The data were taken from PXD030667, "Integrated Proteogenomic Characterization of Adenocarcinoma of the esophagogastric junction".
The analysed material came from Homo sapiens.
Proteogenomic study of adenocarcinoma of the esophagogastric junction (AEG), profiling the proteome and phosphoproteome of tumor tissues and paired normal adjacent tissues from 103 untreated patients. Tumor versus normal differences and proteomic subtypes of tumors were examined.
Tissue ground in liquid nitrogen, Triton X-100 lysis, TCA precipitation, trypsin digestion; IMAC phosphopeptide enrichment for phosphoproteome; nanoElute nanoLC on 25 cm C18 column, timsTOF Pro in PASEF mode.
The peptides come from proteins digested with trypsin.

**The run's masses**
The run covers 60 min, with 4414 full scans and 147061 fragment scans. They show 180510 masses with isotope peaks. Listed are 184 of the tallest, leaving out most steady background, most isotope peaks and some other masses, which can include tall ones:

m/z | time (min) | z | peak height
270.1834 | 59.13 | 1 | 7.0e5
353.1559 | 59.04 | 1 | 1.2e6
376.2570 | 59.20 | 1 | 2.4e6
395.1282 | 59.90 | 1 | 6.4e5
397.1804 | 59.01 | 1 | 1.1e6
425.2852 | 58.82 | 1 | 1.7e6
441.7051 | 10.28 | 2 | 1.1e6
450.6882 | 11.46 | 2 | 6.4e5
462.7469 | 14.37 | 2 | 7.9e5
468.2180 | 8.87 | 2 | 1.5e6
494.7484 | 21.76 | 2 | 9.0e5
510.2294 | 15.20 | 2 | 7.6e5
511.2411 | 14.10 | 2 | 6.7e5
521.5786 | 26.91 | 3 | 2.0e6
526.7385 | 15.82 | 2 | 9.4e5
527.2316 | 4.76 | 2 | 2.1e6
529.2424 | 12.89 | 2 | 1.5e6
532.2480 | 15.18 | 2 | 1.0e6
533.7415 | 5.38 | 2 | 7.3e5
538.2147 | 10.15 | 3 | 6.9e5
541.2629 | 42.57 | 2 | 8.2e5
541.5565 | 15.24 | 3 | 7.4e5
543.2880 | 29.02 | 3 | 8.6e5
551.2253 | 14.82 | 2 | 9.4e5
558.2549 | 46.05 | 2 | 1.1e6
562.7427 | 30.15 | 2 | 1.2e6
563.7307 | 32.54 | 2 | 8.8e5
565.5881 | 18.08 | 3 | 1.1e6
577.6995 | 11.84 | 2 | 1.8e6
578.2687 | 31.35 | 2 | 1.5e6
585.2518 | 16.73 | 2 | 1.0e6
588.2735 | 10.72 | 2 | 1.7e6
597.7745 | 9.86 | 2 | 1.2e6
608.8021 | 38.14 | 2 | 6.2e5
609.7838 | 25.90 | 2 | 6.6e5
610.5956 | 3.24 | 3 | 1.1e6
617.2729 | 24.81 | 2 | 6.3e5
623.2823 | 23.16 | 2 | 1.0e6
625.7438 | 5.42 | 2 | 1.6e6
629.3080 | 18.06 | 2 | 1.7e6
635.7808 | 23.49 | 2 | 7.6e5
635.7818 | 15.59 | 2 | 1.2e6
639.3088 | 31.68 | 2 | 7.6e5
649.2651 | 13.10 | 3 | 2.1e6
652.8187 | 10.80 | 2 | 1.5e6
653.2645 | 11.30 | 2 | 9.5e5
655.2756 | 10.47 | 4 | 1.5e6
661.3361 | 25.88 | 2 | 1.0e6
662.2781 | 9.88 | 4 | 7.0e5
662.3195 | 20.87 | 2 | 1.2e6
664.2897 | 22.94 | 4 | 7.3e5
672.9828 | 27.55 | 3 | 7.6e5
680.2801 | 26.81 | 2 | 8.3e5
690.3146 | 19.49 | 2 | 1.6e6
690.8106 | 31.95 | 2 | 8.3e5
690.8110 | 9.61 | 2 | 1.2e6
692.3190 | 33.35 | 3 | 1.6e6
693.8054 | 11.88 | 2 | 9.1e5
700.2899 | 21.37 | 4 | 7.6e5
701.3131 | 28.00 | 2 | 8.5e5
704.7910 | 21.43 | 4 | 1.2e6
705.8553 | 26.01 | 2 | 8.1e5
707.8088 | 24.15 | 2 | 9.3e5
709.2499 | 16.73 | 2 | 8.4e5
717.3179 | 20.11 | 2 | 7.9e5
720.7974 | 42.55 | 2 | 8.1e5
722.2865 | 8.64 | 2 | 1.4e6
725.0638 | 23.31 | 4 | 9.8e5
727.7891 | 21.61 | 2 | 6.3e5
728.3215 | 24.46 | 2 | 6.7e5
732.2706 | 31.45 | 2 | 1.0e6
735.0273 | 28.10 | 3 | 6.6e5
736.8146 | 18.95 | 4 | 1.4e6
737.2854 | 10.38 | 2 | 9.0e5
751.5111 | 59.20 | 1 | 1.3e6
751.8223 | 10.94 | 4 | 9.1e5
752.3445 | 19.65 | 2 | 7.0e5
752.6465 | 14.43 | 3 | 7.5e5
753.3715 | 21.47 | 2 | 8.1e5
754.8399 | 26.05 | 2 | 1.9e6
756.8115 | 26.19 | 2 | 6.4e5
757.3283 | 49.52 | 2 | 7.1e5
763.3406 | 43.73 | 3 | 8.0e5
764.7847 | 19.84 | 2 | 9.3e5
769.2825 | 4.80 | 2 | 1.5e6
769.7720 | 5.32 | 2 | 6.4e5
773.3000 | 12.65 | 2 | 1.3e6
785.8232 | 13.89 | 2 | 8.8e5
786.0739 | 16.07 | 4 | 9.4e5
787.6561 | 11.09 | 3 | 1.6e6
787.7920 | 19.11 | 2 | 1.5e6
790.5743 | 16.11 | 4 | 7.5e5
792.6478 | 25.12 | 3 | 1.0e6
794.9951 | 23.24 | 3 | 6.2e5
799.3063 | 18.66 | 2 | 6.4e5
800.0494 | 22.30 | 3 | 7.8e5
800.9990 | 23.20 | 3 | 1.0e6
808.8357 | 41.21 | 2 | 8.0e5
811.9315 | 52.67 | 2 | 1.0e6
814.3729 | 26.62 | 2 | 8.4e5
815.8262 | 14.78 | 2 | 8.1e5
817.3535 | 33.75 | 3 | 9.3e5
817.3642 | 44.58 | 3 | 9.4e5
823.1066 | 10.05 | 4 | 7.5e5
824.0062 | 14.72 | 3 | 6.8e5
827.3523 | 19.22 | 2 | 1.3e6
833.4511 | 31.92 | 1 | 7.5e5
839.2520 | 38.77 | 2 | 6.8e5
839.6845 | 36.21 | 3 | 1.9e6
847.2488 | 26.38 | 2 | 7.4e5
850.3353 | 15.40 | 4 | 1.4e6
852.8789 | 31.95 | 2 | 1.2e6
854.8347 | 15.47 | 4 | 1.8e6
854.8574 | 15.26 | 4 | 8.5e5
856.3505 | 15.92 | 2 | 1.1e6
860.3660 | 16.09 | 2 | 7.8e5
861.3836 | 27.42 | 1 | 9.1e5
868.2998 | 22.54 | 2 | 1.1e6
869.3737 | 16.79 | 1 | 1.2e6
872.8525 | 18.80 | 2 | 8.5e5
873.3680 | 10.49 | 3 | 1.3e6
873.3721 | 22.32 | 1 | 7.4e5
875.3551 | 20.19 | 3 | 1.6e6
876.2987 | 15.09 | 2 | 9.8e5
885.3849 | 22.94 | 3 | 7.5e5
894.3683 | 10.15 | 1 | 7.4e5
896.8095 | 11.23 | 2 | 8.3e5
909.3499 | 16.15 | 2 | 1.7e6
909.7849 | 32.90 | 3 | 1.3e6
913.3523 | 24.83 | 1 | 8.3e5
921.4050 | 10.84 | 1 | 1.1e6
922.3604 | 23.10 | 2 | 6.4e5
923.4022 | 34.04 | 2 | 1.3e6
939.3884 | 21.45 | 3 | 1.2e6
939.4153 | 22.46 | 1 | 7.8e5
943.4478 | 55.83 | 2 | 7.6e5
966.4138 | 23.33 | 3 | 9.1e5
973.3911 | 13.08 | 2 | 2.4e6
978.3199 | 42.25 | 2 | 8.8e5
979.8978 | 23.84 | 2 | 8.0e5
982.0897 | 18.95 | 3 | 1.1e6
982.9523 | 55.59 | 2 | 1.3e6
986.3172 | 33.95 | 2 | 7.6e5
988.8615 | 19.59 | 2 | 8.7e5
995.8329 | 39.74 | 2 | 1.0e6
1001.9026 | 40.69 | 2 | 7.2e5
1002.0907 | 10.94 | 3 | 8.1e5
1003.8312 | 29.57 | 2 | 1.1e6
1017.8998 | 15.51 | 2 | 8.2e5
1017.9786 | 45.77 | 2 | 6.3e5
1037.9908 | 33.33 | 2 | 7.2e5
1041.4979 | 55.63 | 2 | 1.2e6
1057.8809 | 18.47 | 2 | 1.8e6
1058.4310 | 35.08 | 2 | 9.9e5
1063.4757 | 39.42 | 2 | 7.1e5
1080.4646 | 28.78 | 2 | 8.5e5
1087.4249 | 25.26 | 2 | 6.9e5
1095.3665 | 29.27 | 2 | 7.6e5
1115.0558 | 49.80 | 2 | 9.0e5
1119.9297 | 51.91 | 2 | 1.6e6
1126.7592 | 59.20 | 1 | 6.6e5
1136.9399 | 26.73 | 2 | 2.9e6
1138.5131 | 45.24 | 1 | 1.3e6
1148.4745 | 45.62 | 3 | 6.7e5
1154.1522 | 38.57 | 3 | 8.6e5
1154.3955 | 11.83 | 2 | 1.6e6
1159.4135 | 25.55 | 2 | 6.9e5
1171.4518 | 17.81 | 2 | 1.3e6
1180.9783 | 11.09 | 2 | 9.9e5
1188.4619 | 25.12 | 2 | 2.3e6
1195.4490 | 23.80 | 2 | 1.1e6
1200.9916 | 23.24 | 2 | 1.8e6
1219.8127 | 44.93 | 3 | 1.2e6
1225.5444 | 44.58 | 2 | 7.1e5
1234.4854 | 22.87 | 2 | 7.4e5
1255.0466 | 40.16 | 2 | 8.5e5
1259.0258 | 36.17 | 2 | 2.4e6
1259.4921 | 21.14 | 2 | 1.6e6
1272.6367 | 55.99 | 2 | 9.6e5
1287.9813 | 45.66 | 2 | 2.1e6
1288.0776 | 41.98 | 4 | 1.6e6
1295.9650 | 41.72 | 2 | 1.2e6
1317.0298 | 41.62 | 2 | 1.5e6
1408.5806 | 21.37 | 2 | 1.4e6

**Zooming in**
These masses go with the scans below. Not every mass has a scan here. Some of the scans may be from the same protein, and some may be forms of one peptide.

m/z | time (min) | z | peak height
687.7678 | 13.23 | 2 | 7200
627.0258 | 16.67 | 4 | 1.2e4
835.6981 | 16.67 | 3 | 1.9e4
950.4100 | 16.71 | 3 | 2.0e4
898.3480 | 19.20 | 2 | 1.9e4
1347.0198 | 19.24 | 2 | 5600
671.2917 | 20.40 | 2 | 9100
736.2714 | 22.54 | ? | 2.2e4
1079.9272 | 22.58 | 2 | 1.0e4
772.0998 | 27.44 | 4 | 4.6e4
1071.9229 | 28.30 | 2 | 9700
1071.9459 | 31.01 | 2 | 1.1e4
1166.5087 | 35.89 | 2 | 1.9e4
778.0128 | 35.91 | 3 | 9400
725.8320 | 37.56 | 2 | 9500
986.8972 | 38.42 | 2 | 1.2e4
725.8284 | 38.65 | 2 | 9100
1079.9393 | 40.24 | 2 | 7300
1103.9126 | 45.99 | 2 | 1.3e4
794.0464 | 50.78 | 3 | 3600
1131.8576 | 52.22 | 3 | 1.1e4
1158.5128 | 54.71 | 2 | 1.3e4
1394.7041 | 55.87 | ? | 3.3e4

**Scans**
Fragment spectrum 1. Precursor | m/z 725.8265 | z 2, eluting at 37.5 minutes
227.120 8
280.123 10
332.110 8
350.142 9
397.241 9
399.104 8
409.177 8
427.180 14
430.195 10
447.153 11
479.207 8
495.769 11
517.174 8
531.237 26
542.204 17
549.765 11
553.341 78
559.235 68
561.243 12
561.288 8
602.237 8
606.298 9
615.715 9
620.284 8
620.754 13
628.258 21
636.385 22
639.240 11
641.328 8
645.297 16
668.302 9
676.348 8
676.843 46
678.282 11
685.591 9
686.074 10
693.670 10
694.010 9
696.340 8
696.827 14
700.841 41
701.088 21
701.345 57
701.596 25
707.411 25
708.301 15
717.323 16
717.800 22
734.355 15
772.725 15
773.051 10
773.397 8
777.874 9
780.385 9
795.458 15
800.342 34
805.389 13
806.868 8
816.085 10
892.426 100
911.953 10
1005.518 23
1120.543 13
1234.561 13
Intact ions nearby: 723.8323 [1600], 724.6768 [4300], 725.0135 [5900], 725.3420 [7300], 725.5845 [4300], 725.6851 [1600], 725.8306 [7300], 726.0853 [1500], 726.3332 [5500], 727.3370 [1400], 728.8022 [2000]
Annotated peaks:
b3: 332.110
a5: 531.237
b5-NH3: 542.204
y5: 553.341
b5: 559.235
b6-H2O: 628.258
y6-H3PO4: 636.385
prec-H3PO4^2: 676.843
y7-H3PO4: 707.411
prec-NH3^2: 717.323
y6: 734.355
b8-H3PO4: 800.342
y7: 805.389
y8: 892.426
y9: 1005.518
y11: 1234.561
Proposed peptide: SEDNLSAT[Phospho]PPALR
Probability correct: 0.99

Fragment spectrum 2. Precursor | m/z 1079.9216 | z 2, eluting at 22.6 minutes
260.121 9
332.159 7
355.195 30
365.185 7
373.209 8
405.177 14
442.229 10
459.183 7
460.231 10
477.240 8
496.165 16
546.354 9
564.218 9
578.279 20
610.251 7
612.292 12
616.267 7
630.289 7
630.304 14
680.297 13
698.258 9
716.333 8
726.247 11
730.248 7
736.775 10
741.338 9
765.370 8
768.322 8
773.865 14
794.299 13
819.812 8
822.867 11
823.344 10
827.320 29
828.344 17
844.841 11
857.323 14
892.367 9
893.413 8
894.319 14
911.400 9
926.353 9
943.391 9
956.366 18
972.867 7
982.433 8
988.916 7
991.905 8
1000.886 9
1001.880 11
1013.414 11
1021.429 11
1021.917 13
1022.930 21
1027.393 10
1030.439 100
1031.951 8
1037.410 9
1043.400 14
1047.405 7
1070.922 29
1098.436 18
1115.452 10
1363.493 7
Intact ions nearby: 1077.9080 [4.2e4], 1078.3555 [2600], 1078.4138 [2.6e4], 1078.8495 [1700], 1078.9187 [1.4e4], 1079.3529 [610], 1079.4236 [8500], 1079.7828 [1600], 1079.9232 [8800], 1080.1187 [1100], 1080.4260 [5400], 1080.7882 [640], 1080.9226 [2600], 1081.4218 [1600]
Annotated peaks:
b3: 260.121
b4-H2O: 355.195
b4: 373.209
y3-H2O: 405.177
b5-H2O: 442.229
b5: 460.231
b7-H3PO4: 630.304
y5: 680.297
y6: 827.320
y15-H3PO4^2: 844.841
b8: 857.323
y7-CH4SO: 892.367
b9-H2O: 926.353
y7: 956.366
y17^2: 1000.886
b10-H2O: 1027.393
y8: 1043.400
prec-H2O^2: 1070.922
b11-H2O: 1098.436
Proposed peptide: SATLSS[Phospho]TESTASEM[Oxidation]QEEM[Oxidation]K
Probability correct: 0.35
Could also be: SATLSST[Phospho]ESTASEM[Oxidation]QEEM[Oxidation]K (confidence 0.25); SATLSSTES[Phospho]TASEM[Oxidation]QEEM[Oxidation]K (confidence 0.20); SATLS[Phospho]STESTASEM[Oxidation]QEEM[Oxidation]K (confidence 0.15)
These differ only in where the modification sits.

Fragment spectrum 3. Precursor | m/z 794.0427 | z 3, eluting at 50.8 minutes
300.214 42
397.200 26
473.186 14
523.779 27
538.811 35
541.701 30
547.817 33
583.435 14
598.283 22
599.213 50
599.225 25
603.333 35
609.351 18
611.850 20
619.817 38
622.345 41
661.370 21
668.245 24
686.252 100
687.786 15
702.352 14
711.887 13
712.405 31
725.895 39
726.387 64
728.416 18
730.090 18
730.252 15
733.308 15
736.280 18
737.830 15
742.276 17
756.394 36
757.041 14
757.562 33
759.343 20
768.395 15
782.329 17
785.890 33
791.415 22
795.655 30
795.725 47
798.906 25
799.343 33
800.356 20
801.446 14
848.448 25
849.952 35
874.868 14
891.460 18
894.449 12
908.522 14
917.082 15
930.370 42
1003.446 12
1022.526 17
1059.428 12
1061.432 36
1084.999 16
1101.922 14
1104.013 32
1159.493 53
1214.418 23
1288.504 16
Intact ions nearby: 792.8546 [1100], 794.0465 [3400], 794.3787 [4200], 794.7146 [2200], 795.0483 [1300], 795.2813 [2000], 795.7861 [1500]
Annotated peaks:
b11-NH3^2: 538.811
y4: 599.213
b12-NH3^2: 603.333
b12^2: 611.850
b13^2: 661.370
y5-H2O: 668.245
y5: 686.252
y11^2: 687.786
b14^2: 725.895
b15^2: 791.415
y6: 799.343
b17^2: 891.460
y7: 930.370
y8: 1059.428
Proposed peptide: VLSKPPEGVVSEVEMLSS[Phospho]QER
Probability correct: 0.75
Could also be: VLSKPPEGVVSEVEMLS[Phospho]SQER (confidence 0.15)
These differ only in where the modification sits.

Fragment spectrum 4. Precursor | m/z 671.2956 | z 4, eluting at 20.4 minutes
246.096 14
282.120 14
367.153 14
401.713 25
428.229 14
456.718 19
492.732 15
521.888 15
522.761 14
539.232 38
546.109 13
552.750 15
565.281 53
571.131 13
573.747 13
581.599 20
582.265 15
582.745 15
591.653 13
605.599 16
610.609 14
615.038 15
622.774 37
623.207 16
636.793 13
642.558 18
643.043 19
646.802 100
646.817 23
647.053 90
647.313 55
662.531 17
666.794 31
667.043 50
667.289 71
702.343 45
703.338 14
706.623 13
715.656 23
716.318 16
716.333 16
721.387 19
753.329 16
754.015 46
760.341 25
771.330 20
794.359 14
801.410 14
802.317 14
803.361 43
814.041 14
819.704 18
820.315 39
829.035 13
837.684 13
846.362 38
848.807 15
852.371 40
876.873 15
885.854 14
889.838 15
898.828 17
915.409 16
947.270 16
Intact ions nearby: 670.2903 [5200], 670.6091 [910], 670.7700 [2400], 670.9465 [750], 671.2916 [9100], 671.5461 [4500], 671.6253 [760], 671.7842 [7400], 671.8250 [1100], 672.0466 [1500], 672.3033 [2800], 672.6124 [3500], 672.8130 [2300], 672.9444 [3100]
Annotated peaks:
int. HSG: 282.120
y4: 428.229
y8-H2O^2: 456.718
b9^2: 539.232
y5: 565.281
b10-H2O^2: 573.747
y16^3: 581.599
b10^2: 582.745
y17^3: 610.609
prec-H3PO4^4: 646.802
prec-H3PO4^4+i: 647.053
prec-H2O^4: 666.794
prec-NH3^4: 667.043
prec-NH3^4+i: 667.289
y6: 702.343
y20^3: 715.656
y13^2: 716.333
b15-H3PO4^2: 771.330
y15-H2O^2: 794.359
y7: 801.410
y15^2: 803.361
b15^2: 820.315
b16^2: 876.873
y17^2: 915.409
Proposed peptide: KES[Phospho]LDSISHSSGSEDIEVHHSGHK
Probability correct: 0.65
Could also be: KESLDS[Phospho]ISHSSGSEDIEVHHSGHK (confidence 0.30)
These differ only in where the modification sits.

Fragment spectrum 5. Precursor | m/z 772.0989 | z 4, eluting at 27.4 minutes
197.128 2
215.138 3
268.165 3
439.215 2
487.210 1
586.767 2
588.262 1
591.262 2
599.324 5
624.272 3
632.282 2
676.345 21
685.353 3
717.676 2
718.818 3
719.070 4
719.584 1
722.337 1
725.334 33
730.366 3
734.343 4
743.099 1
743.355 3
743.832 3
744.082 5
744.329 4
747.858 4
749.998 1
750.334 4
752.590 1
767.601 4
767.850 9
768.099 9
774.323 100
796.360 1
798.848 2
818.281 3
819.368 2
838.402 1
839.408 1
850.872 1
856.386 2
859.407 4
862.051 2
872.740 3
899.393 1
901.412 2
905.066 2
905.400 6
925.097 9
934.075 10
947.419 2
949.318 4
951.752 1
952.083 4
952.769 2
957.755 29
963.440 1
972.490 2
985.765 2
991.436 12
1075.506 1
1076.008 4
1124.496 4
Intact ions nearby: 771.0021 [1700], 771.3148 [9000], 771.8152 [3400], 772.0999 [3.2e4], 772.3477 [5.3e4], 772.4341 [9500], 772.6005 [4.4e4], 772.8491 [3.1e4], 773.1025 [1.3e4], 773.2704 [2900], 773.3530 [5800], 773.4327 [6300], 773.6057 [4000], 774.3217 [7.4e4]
Annotated peaks:
b2-H2O: 197.128
b2: 215.138
b3-H2O: 268.165
y3: 439.215
y9^2: 586.767
b11-NH3^2: 588.262
y26^4: 743.832
y26^4+i: 744.082
y26^4+2i: 744.329
y19^3: 749.998
prec-H2O^4: 767.601
prec-NH3^4: 767.850
prec-NH3^4+i: 768.099
y13^2: 798.848
y21^3: 819.368
b8: 838.402
b8+i: 839.408
y22^3: 862.051
y23^3: 905.066
y23^3+i: 905.400
y24^3: 934.075
y16^2: 947.419
y25^3: 957.755
y26^3: 991.436
y19^2: 1124.496
Proposed peptide: LTASEQAHPQEPAESAHEPRLS[Phospho]AEYEK
Probability correct: 0.50
Could also be: LTASEQAHPQEPAES[Phospho]AHEPRLSAEYEK (confidence 0.35); LTASEQAHPQEPAESAHEPRLSAEY[Phospho]EK (confidence 0.05)
These differ only in where the modification sits.

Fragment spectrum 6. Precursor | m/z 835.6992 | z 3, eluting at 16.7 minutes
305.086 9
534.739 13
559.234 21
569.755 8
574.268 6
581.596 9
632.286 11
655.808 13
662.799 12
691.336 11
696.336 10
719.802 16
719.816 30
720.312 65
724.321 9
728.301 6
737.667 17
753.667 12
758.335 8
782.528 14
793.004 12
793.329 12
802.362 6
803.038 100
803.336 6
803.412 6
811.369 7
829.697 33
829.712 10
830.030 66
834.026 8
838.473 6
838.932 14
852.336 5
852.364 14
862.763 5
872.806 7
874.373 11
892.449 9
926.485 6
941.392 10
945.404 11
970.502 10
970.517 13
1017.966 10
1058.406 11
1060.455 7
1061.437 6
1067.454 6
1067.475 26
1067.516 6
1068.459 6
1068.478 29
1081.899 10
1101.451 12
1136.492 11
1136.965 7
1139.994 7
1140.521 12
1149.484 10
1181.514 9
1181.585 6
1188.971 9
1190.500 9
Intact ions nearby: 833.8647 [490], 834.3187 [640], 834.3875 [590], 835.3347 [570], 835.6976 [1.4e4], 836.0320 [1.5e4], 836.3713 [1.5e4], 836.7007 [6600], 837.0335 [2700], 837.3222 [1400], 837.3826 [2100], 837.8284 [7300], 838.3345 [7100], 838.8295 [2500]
Annotated peaks:
b5: 559.234
y13^2: 655.808
b15^2: 719.816
y14^2: 724.321
b8: 758.335
y25^3: 793.004
prec-H3PO4^3: 803.038
y9: 803.412
prec-H2O^3: 829.697
prec-NH3^3: 830.030
y18^2: 874.373
y20^2: 945.404
y23-H3PO4^2: 1017.966
y11: 1067.475
y11+i: 1068.478
b24^2: 1136.492
y25-H3PO4^2: 1139.994
Proposed peptide: KDEGEGAAGAGDHKDPS[Phospho]LGAGEAASK
Probability correct: 0.80
Could also be: KDEGEGAAGAGDHKDPSLGAGEAAS[Phospho]K (confidence 0.10)
These differ only in where the modification sits.

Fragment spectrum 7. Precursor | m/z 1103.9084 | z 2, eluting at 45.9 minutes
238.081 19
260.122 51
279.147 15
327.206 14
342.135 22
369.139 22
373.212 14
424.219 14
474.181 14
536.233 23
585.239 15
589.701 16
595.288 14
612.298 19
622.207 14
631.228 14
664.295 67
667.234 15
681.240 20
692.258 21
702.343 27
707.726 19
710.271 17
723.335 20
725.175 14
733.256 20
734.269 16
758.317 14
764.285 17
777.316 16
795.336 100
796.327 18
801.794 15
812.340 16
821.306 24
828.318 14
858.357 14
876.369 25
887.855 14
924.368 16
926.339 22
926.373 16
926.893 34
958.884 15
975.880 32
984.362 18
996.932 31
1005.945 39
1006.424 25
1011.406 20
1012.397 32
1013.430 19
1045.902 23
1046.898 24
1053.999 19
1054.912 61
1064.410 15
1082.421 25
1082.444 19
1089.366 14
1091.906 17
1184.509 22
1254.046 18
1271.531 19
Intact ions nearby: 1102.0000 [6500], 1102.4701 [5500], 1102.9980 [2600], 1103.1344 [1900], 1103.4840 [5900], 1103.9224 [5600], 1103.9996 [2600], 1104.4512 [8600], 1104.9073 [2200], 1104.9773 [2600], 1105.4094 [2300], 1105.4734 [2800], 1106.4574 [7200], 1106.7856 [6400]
Annotated peaks:
b3: 260.122
b4: 373.212
y4: 536.233
y5: 664.295
b7-H3PO4: 710.271
y6-H2O: 777.316
y6: 795.336
y7: 924.368
b9-H3PO4: 926.339
y17-H3PO4^2: 975.880
y8: 1011.406
prec-H3PO4^2: 1054.912
y9: 1082.444
Proposed peptide: SATLS[Phospho]S[Phospho]TESTASEMQEEMK
Probability correct: 0.25
Could also be: SATLS[Phospho]STES[Phospho]TASEMQEEMK (confidence 0.20); SATLS[Phospho]ST[Phospho]ESTASEMQEEMK (confidence 0.20); SATLSS[Phospho]T[Phospho]ESTASEMQEEMK (confidence 0.10)
These differ only in where the modification sits.

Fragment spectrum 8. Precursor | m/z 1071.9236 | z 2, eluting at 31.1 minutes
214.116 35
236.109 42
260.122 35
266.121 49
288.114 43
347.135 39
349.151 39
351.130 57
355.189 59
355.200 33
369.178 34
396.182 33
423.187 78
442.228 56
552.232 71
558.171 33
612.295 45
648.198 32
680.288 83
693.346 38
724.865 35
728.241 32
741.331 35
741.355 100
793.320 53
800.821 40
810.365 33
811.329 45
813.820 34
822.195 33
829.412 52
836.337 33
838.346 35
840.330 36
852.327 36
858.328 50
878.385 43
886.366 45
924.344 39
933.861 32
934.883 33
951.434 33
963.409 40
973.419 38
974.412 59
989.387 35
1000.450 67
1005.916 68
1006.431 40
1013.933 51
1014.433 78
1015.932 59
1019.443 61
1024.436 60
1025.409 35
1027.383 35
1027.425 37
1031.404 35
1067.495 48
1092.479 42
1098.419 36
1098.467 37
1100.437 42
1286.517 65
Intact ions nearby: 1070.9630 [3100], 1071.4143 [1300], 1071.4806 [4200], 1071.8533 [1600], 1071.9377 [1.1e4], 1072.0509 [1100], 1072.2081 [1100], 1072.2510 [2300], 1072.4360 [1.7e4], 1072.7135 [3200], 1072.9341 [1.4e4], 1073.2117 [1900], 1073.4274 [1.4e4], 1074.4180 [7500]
Annotated peaks:
b3: 260.122
b4-H2O: 355.200
y3: 423.187
b5-H3PO4: 442.228
y4: 552.232
y5: 680.288
y6-H2O: 793.320
y6: 811.329
y8-CH4SO: 963.409
b10-H2O: 1027.383
b11-H2O: 1098.419
y11: 1286.517
Proposed peptide: SATLS[Phospho]STESTASEMQEEM[Oxidation]K
Probability correct: 0.55
Could also be: SATLSST[Phospho]ESTASEMQEEM[Oxidation]K (confidence 0.15); SATLSS[Phospho]TESTASEMQEEM[Oxidation]K (confidence 0.15)
These differ only in where the modification sits.

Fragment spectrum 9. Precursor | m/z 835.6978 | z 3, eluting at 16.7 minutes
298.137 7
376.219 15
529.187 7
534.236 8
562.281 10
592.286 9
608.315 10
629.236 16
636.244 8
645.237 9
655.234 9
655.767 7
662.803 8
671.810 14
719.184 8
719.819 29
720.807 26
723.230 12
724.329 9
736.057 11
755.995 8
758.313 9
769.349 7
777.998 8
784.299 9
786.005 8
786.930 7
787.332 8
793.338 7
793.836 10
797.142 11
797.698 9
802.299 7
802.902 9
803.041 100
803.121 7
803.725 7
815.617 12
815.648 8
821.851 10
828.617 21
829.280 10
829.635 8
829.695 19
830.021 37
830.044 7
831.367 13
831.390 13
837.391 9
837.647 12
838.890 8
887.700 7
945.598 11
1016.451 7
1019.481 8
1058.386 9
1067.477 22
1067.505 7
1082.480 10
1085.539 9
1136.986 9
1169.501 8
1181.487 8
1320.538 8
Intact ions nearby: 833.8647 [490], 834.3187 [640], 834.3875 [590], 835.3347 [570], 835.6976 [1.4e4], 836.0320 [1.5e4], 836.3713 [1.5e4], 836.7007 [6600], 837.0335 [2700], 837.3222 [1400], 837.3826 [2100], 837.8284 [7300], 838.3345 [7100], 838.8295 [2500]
Annotated peaks:
y4: 376.219
y11^2: 534.236
y6: 562.281
b15^2: 719.819
y14^2: 724.329
prec-H3PO4^3: 803.041
prec-H2O^3: 829.695
prec-NH3^3: 830.021
b22-H3PO4^2: 1016.451
y11: 1067.477
y24-H3PO4^2: 1082.480
Proposed peptide: KDEGEGAAGAGDHKDPS[Phospho]LGAGEAASK
Probability correct: 0.60

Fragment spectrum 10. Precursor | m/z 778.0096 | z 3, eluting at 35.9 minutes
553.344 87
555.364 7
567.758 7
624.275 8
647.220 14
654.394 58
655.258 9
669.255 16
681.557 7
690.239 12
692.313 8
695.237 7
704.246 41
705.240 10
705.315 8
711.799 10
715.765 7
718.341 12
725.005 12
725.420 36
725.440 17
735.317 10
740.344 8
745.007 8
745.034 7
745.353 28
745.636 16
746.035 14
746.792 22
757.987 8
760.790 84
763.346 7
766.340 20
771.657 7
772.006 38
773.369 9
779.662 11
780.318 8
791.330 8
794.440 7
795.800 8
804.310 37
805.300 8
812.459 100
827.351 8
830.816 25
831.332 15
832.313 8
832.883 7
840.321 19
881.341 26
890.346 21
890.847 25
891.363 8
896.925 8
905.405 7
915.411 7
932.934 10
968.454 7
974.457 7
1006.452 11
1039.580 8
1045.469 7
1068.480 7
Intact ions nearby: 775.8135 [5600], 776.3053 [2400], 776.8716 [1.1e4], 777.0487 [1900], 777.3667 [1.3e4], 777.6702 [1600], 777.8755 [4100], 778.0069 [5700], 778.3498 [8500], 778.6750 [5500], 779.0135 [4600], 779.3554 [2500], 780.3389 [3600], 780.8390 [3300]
Annotated peaks:
y5: 553.344
b11^2: 647.220
y6: 654.394
b12-H3PO4^2: 655.258
b6: 669.255
b12-H2O^2: 695.237
b12^2: 704.246
b13-H3PO4^2: 711.799
y7: 725.440
prec-H3PO4^3: 745.353
b13^2: 760.790
prec-H2O^3: 772.006
y8-H2O: 794.440
b14-NH3^2: 795.800
b14^2: 804.310
y8: 812.459
b15-H2O^2: 830.816
b16-H2O^2: 881.341
b16^2: 890.346
b16^2+i: 890.847
y16^2: 896.925
y10: 1039.580
Proposed peptide: YGTM[Oxidation]AEGRS[Phospho]EDNLSATPPALR
Probability correct: 0.80
Could also be: YGT[Phospho]M[Oxidation]AEGRSEDNLSATPPALR (confidence 0.05)
These differ only in where the modification sits.

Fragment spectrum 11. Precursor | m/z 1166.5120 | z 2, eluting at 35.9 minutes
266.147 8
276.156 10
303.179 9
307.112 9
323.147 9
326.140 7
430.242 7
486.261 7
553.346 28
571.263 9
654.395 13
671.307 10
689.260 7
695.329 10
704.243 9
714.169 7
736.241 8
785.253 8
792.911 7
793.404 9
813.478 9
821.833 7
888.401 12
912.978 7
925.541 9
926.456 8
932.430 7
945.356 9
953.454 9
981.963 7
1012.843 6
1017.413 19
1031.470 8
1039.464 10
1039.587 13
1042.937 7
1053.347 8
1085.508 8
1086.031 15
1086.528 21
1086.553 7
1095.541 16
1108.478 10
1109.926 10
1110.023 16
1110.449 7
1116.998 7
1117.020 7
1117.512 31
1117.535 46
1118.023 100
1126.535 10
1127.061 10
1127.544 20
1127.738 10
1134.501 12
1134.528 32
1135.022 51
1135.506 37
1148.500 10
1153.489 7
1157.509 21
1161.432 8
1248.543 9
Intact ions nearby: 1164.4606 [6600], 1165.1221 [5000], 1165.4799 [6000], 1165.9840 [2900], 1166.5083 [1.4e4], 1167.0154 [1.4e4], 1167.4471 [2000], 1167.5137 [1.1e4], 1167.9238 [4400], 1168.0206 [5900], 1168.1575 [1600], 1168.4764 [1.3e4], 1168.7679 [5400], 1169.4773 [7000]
Annotated peaks:
y5: 553.346
y6: 654.395
b12^2: 704.243
y16-NH3^2: 888.401
y9: 925.541
y17^2: 932.430
y10: 1039.587
prec-H3PO4^2: 1117.535
prec-H2O^2: 1157.509
Proposed peptide: YGTM[Oxidation]AEGRS[Phospho]EDNLSATPPALR
Probability correct: 0.80
Could also be: YGT[Phospho]M[Oxidation]AEGRSEDNLSATPPALR (confidence 0.05)
These differ only in where the modification sits.

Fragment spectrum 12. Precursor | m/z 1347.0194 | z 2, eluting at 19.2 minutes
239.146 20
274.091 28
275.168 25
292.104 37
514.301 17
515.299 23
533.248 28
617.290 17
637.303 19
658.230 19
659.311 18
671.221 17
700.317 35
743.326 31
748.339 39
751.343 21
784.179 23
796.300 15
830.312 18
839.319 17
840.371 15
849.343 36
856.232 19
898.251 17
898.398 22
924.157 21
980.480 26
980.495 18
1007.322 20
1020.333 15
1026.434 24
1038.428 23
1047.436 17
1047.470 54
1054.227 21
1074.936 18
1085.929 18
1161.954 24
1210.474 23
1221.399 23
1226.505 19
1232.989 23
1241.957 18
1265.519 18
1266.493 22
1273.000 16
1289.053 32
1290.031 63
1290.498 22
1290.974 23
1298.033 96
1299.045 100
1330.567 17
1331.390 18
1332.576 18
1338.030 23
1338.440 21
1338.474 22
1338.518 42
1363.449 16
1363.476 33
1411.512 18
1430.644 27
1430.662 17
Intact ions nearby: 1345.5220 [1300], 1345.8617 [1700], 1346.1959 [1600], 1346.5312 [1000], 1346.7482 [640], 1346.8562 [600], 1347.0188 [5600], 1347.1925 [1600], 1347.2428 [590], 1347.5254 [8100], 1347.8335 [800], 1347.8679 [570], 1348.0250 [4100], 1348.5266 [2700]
Annotated peaks:
y2: 275.168
y4: 533.248
b8-H2O: 671.221
y6: 748.339
y9: 1047.470
y19^2: 1074.936
b13-H3PO4: 1265.519
y23^2: 1290.031
prec-H3PO4^2: 1298.033
y12: 1330.567
prec-H2O^2: 1338.030
prec-NH3^2: 1338.518
b13: 1363.476
Proposed peptide: GGGDEESGEHT[Phospho]QVPADSPDSQEEQK
Probability correct: 0.55
Could also be: GGGDEES[Phospho]GEHTQVPADSPDSQEEQK (confidence 0.35)
These differ only in where the modification sits.

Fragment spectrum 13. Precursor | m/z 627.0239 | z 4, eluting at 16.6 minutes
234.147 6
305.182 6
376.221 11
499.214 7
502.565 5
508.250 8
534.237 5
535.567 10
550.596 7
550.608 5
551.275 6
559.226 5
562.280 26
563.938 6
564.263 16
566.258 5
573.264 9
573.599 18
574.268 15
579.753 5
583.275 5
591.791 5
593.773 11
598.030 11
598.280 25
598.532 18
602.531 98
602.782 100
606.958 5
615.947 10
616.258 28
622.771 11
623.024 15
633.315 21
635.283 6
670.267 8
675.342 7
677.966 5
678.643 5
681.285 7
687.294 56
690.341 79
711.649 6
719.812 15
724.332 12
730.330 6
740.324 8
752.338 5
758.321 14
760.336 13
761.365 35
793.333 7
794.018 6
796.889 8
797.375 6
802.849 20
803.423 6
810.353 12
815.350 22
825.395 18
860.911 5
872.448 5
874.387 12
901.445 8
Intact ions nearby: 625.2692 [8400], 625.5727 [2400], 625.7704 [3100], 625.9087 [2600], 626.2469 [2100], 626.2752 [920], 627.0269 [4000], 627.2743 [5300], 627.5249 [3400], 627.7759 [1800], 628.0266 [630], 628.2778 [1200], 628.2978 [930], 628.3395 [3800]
Annotated peaks:
y2: 234.147
y3: 305.182
y4: 376.221
y11^2: 534.237
b5: 559.226
y6: 562.280
y17^3: 564.263
prec-H3PO4^4: 602.531
prec-H3PO4^4+i: 602.782
b6: 616.258
prec-NH3^4: 622.771
prec-NH3^4+i: 623.024
y7: 633.315
b7-NH3: 670.267
y14-H3PO4^2: 675.342
b7: 687.294
y8: 690.341
y23^3: 711.649
b15^2: 719.812
y14^2: 724.332
b8-H2O: 740.324
b8: 758.321
y16-H3PO4^2: 761.365
y17-H3PO4^2: 796.889
b17-H3PO4^2: 802.849
y9: 803.423
y16^2: 810.353
b9: 815.350
y18-H3PO4^2: 825.395
y19-H3PO4^2: 860.911
y10-H3PO4: 872.448
y18^2: 874.387
Proposed peptide: KDEGEGAAGAGDHKDPS[Phospho]LGAGEAASK
Probability correct: 0.99

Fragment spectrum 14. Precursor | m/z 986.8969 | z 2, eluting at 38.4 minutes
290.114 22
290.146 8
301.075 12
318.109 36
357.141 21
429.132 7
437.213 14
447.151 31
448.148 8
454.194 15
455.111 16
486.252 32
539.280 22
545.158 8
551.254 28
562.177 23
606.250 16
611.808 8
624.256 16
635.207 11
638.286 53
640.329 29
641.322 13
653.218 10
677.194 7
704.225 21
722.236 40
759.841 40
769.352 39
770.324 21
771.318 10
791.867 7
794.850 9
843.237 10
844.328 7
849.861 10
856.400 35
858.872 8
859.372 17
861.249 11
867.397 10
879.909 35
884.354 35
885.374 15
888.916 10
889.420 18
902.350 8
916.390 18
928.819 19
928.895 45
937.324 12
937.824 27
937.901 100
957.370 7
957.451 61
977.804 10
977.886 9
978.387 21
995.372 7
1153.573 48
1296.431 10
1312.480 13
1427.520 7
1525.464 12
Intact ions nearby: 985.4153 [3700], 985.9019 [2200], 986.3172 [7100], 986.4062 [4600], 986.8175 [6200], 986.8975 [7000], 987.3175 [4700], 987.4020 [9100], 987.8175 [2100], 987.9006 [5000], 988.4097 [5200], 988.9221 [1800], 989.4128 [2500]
Annotated peaks:
b4-H3PO4: 357.141
b5-H3PO4: 454.194
b4: 455.111
y5: 539.280
y12-H3PO4^2: 611.808
b6-H2O: 635.207
y6: 640.329
b6: 653.218
b7-H3PO4: 722.236
y14^2: 759.841
y8: 856.400
y16-H3PO4^2: 858.872
prec-H3PO4^2: 937.901
y9: 957.451
prec-H2O^2: 977.886
prec-NH3^2: 978.387
y11: 1153.573
Proposed peptide: SAES[Phospho]PTS[Phospho]PVTSETGSTFK
Probability correct: 0.95

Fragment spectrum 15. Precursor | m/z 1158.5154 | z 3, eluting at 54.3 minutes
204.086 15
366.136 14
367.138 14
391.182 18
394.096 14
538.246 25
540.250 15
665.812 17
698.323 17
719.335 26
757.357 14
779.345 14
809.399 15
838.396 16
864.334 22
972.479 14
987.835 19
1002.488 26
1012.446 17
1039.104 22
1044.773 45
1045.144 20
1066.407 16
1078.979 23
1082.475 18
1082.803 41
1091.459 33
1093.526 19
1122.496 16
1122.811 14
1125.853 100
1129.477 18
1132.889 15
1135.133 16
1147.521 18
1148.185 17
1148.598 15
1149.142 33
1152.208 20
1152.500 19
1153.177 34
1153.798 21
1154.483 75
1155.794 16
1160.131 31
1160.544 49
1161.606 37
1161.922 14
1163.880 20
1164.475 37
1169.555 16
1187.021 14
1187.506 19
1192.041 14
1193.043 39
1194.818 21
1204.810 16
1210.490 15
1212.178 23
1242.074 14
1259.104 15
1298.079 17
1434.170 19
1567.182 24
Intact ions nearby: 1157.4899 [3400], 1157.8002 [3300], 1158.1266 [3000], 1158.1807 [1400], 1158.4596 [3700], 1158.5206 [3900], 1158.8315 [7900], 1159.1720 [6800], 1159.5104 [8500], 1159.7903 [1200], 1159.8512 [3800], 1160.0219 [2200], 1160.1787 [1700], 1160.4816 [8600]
Annotated peaks:
y3: 391.182
int. PS[Phospho]E: 394.096
y4: 538.246
b7: 864.334
y18^2: 972.479
y28^3: 1044.773
b20-H3PO4^2: 1078.979
y29^3: 1082.475
y29^3+i: 1082.803
b9: 1091.459
prec-H3PO4^3: 1125.853
y10: 1148.598
prec-H2O^3: 1152.500
b21-H2O^2: 1154.483
y22^2: 1192.041
Proposed peptide: VELPS[Phospho]EEQVSGS[Phospho]QGPSEEKPAPLATEVFDEK
Probability correct: 0.25
Could also be: VELPS[Phospho]EEQVS[Phospho]GSQGPSEEKPAPLATEVFDEK (confidence 0.25); VELPS[Phospho]EEQVSGSQGPS[Phospho]EEKPAPLATEVFDEK (confidence 0.05)
These differ only in where the modification sits.

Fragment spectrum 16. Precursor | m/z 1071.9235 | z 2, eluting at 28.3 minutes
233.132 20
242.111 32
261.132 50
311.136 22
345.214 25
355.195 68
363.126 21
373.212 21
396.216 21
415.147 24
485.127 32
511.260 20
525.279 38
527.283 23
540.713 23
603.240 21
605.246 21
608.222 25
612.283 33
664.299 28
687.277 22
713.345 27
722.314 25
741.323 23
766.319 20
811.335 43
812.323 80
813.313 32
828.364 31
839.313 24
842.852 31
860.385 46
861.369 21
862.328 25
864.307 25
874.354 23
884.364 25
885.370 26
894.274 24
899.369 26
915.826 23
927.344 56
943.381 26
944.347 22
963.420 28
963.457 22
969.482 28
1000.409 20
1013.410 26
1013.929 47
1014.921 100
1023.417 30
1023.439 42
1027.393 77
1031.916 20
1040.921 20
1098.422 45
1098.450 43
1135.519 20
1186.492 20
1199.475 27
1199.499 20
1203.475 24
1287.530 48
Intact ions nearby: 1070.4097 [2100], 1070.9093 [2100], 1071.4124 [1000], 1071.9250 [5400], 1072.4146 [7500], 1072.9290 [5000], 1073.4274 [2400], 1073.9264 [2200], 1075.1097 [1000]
Annotated peaks:
b3-H2O: 242.111
a4: 345.214
b4-H2O: 355.195
b4: 373.212
int. S[Phospho]STE: 485.127
y9-H2O^2: 540.713
y5: 664.299
y6: 811.335
b8-H2O: 839.313
b9: 944.347
y8: 1027.393
b11-H2O: 1098.422
y9: 1098.450
y10: 1199.499
b12: 1203.475
Proposed peptide: SATLS[Phospho]STESTASEM[Oxidation]QEEMK
Probability correct: 0.25
Could also be: SATLSST[Phospho]ESTASEM[Oxidation]QEEMK (confidence 0.20); SATLSS[Phospho]TESTASEM[Oxidation]QEEMK (confidence 0.15); SATLSSTES[Phospho]TASEM[Oxidation]QEEMK (confidence 0.10)
These differ only in where the modification sits.

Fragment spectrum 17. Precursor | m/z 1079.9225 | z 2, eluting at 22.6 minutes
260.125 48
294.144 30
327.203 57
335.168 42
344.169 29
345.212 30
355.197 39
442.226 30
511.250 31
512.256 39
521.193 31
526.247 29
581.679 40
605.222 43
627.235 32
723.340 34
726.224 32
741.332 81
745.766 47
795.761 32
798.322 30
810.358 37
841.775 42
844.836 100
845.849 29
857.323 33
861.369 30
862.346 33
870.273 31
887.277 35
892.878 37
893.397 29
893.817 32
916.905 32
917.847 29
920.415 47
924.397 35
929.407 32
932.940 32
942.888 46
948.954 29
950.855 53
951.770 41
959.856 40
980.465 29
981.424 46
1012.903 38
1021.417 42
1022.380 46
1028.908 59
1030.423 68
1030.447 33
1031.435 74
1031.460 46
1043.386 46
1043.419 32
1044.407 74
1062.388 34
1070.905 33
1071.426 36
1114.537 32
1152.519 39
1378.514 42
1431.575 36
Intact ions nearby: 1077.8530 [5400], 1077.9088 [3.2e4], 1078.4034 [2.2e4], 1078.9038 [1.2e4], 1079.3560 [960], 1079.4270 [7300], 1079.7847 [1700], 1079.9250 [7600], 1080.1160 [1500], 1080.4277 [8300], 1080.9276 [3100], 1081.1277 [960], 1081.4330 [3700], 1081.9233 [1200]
Annotated peaks:
b3: 260.125
y2: 294.144
b4-H2O: 355.197
b5-H3PO4: 442.226
b6: 627.235
y15-H3PO4^2: 844.836
b8: 857.323
y15^2: 893.817
y8: 1043.386
prec-H2O^2: 1070.905
prec-NH3^2: 1071.426
y12: 1431.575
Proposed peptide: SATLS[Phospho]STESTASEM[Oxidation]QEEM[Oxidation]K
Probability correct: 0.60
Could also be: SATLSS[Phospho]TESTASEM[Oxidation]QEEM[Oxidation]K (confidence 0.25)
These differ only in where the modification sits.

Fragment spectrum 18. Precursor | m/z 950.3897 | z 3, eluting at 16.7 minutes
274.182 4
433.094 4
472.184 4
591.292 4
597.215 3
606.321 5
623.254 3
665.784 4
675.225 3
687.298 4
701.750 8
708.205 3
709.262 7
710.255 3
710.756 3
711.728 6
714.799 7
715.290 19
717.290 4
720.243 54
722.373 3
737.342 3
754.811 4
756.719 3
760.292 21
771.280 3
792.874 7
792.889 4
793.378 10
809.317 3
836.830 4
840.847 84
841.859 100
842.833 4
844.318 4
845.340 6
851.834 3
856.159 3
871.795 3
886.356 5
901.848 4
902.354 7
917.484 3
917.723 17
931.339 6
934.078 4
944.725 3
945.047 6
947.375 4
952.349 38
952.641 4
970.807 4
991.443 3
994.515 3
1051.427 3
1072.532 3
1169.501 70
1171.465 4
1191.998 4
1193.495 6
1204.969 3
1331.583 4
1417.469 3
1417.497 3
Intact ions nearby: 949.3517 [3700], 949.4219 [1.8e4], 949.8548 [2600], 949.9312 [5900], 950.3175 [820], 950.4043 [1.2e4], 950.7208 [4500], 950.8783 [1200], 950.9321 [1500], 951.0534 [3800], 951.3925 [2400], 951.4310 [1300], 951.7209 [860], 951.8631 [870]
Annotated peaks:
y12^2: 665.784
b13-H2O^2: 701.750
b13^2: 710.756
b14^2: 760.292
b8-NH3: 771.280
b9: 845.340
b17^2: 901.848
b17^2+i: 902.354
prec-H3PO4^3: 917.723
prec-NH3^3: 944.725
b20^2: 1051.427
Proposed peptide: RGGGDEESGEHT[Phospho]QVPADSPDSQEEQK
Probability correct: 0.45
Could also be: RGGGDEES[Phospho]GEHTQVPADSPDSQEEQK (confidence 0.10)
These differ only in where the modification sits.

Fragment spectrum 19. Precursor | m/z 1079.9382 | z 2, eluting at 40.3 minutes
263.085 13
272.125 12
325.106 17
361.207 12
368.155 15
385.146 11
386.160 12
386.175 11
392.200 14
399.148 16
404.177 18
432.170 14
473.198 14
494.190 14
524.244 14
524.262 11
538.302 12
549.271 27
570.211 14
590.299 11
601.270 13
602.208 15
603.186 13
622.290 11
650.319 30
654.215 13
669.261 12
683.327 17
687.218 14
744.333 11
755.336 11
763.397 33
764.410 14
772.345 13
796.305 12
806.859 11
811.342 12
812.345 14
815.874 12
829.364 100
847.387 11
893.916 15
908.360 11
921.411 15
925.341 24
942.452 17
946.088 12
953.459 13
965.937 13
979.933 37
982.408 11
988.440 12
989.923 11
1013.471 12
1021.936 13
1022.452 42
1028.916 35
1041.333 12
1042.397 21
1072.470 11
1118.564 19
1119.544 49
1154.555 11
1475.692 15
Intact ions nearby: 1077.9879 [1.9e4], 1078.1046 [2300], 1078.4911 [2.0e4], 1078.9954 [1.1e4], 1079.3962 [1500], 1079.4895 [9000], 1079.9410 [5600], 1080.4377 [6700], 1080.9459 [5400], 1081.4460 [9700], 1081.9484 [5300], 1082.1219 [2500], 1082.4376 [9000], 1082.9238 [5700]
Annotated peaks:
a5: 404.177
b5: 432.170
y4: 549.271
y5: 650.319
y6: 763.397
b10: 1041.333
Proposed peptide: GESSASS[Phospho]PEEPEEITC[Carbamidomethyl]LEK
Probability correct: 0.70
Could also be: GESSAS[Phospho]SPEEPEEITC[Carbamidomethyl]LEK (confidence 0.15)
These differ only in where the modification sits.

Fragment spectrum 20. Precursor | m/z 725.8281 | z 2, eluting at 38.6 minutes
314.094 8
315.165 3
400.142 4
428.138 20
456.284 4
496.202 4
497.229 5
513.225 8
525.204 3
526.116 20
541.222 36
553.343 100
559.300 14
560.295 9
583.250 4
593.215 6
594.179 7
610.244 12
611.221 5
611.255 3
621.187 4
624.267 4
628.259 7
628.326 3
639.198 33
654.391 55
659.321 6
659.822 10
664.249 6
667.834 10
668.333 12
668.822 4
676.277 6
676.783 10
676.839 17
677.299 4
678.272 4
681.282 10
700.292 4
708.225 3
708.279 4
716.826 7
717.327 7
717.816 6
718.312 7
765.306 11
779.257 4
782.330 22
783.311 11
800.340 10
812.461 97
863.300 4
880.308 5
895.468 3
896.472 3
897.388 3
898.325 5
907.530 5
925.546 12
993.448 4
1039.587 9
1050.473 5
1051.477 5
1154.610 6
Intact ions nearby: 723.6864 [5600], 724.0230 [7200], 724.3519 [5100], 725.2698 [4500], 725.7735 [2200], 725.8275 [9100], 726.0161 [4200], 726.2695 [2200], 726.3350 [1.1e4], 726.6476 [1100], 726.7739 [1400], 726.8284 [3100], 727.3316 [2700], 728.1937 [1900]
Annotated peaks:
b3-H3PO4: 314.094
int. NLS: 315.165
b4-H3PO4: 428.138
b4: 526.116
b5-H3PO4: 541.222
y5: 553.343
b5-H2O: 621.187
b6-H3PO4: 628.259
b5: 639.198
y6: 654.391
prec-H3PO4^2: 676.839
b6-H2O: 708.225
prec-H2O^2: 716.826
prec-H2O^2+i: 717.327
b7-H2O: 779.257
b8-H3PO4: 800.340
y8: 812.461
b8-H2O: 880.308
b9-H3PO4: 897.388
b8: 898.325
y9-H2O: 907.530
y9: 925.546
y10: 1039.587
y11: 1154.610
Proposed peptide: S[Phospho]EDNLSATPPALR
Probability correct: 0.99

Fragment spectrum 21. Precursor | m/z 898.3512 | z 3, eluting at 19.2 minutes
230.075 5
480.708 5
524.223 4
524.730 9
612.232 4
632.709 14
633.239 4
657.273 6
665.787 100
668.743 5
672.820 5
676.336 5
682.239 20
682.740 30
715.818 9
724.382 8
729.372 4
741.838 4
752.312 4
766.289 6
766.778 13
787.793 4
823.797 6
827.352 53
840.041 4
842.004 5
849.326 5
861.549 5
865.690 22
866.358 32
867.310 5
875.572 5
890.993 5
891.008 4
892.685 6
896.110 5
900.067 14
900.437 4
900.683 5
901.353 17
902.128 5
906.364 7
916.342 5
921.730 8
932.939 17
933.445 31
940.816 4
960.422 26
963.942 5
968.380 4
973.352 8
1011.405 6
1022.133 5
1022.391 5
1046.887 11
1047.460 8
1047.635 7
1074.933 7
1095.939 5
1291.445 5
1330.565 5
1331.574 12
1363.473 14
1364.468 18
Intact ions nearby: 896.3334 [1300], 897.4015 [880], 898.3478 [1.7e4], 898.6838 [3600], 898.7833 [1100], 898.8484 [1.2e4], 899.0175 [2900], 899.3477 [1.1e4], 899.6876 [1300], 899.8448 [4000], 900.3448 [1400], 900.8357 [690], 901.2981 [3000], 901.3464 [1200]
Annotated peaks:
int. GGD: 230.075
b12^2: 632.709
y12-NH3^2: 657.273
y12^2: 665.787
b13^2: 682.239
b13^2+i: 682.740
b15^2: 766.289
b16^2: 823.797
prec-H3PO4^3: 865.690
b17^2: 867.310
y8: 960.422
b19^2: 973.352
y9: 1047.460
y19^2: 1074.933
y12: 1330.565
b13: 1363.473
b13+i: 1364.468
Proposed peptide: GGGDEES[Phospho]GEHTQVPADSPDSQEEQK
Probability correct: 0.60
Could also be: GGGDEESGEHT[Phospho]QVPADSPDSQEEQK (confidence 0.25)
These differ only in where the modification sits.

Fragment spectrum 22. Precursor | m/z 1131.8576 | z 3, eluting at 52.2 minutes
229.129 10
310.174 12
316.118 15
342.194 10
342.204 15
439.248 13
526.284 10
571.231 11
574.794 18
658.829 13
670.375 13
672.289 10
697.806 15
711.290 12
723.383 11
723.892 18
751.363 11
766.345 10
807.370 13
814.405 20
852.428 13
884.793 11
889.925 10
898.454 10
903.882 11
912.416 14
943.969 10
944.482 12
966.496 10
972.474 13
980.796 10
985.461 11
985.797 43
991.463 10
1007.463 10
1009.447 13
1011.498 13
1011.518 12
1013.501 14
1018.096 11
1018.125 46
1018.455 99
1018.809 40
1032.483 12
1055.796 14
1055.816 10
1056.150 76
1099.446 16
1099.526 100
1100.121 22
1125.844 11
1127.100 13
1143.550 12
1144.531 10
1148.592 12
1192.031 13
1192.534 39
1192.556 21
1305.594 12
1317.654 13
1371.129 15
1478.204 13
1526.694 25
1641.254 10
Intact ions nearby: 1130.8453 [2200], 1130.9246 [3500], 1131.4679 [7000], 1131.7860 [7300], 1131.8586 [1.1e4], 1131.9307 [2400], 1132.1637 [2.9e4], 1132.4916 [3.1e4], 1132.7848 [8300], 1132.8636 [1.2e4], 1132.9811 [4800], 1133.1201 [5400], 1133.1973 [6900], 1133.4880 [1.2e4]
Annotated peaks:
b3: 342.204
b4: 439.248
b5: 526.284
int. PSEEQ: 571.231
y10^2: 574.794
y12^2: 658.829
y6: 766.345
b8: 912.416
y17^2: 943.969
y18^2: 972.474
b9: 1011.498
y28^3: 1018.125
y28^3+i: 1018.455
y29^3: 1055.816
y21-H3PO4^2: 1099.526
prec-H2O^3: 1125.844
y10: 1148.592
y22^2: 1192.031
y23-H3PO4^2: 1192.556
y24^2: 1305.594
y28^2: 1526.694
Proposed peptide: VELPSEEQVSGS[Phospho]QGPSEEKPAPLATEVFDEK
Probability correct: 0.80
Could also be: VELPSEEQVS[Phospho]GSQGPSEEKPAPLATEVFDEK (confidence 0.05)
These differ only in where the modification sits.

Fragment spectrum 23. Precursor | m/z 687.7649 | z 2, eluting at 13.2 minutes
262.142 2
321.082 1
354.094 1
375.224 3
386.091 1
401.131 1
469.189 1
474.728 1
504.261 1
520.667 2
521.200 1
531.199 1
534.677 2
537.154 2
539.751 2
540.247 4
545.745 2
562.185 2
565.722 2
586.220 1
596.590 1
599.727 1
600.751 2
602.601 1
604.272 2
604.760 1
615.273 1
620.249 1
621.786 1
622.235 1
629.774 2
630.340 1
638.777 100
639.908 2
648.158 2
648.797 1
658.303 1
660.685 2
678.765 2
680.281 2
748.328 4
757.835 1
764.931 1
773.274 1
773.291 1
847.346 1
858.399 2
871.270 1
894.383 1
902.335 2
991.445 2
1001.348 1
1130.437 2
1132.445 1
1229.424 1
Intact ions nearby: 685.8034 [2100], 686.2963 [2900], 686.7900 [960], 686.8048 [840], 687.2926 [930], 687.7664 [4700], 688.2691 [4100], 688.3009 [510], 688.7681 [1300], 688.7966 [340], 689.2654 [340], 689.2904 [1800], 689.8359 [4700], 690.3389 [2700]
Annotated peaks:
y2: 262.142
y3: 375.224
b4-H3PO4: 401.131
y4: 504.261
y9^2: 539.751
b10-H3PO4^2: 565.722
y10^2: 604.272
prec-H3PO4^2: 638.777
prec-H2O^2: 678.765
y6: 748.328
b7-H3PO4: 773.291
b7: 871.270
b8-H3PO4: 902.335
y8: 991.445
b10-H3PO4: 1130.437
Proposed peptide: S[Phospho]ESDKEDELDK
Probability correct: 0.99

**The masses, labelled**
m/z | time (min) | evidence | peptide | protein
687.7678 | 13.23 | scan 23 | S[Phospho]ESDKEDELDK | AKAP12
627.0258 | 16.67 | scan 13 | KDEGEGAAGAGDHKDPS[Phospho]LGAGEAASK | AKAP12
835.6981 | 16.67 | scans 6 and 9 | KDEGEGAAGAGDHKDPS[Phospho]LGAGEAASK (site uncertain) | AKAP12
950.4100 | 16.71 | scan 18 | RGGGDEESGEHT[Phospho]QVPADSPDSQEEQK (only a guess) | AKAP12, if the peptide is right
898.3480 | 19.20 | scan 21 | GGGDEES[Phospho]GEHTQVPADSPDSQEEQK (site uncertain) | AKAP12
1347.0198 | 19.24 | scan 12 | GGGDEESGEHT[Phospho]QVPADSPDSQEEQK (site uncertain) | AKAP12
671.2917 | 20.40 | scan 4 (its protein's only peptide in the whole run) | KES[Phospho]LDSISHSSGSEDIEVHHSGHK (site uncertain) | PLEKHM1 (rests on one peptide)
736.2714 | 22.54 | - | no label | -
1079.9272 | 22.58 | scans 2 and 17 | SATLS[Phospho]STESTASEM[Oxidation]QEEM[Oxidation]K (site uncertain) | AKAP12
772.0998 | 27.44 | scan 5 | LTASEQAHPQEPAESAHEPRLS[Phospho]AEYEK (site uncertain) | AKAP12
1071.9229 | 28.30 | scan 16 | SATLS[Phospho]STESTASEM[Oxidation]QEEMK (only a guess) | AKAP12, if the peptide is right
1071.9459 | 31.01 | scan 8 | SATLS[Phospho]STESTASEMQEEM[Oxidation]K (site uncertain) | AKAP12
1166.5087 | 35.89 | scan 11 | YGTM[Oxidation]AEGRS[Phospho]EDNLSATPPALR (site uncertain) | GIMAP5
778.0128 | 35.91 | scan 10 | YGTM[Oxidation]AEGRS[Phospho]EDNLSATPPALR (site uncertain) | GIMAP5
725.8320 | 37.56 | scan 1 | SEDNLSAT[Phospho]PPALR | GIMAP5
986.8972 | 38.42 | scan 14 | SAES[Phospho]PTS[Phospho]PVTSETGSTFK | AKAP12
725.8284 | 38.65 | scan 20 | S[Phospho]EDNLSATPPALR | GIMAP5
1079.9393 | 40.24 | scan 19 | GESSASS[Phospho]PEEPEEITC[Carbamidomethyl]LEK (site uncertain) | AKAP12
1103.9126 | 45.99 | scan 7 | SATLS[Phospho]S[Phospho]TESTASEMQEEMK (only a guess) | AKAP12, if the peptide is right
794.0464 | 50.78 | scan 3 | VLSKPPEGVVSEVEMLSS[Phospho]QER (site uncertain) | AKAP12
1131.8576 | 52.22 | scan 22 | VELPSEEQVSGS[Phospho]QGPSEEKPAPLATEVFDEK (site uncertain) | AKAP12
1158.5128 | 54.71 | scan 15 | VELPS[Phospho]EEQVSGS[Phospho]QGPSEEKPAPLATEVFDEK (only a guess) | AKAP12, if the peptide is right
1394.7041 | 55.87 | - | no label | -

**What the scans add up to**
- Scans 1, 10, 11 and 20: 2 peptides of GTPase IMAP family member 5 (GIMAP5, Q96F15). These scans cover residues 9-29 of its 307 residues.
- Scans 2, 3, 5, 6, 8, 12, 13, 14, 17, 19, 21, 22 and 23: 9 peptides of A-kinase anchor protein 12 (AKAP12, Q02952). These scans cover residues 203-228, 280-297, 350-407, 488-508, 538-581, 627-637 and 640-658 of its 1782 residues. Scans 7, 9, 15, 16 and 18 may belong here too.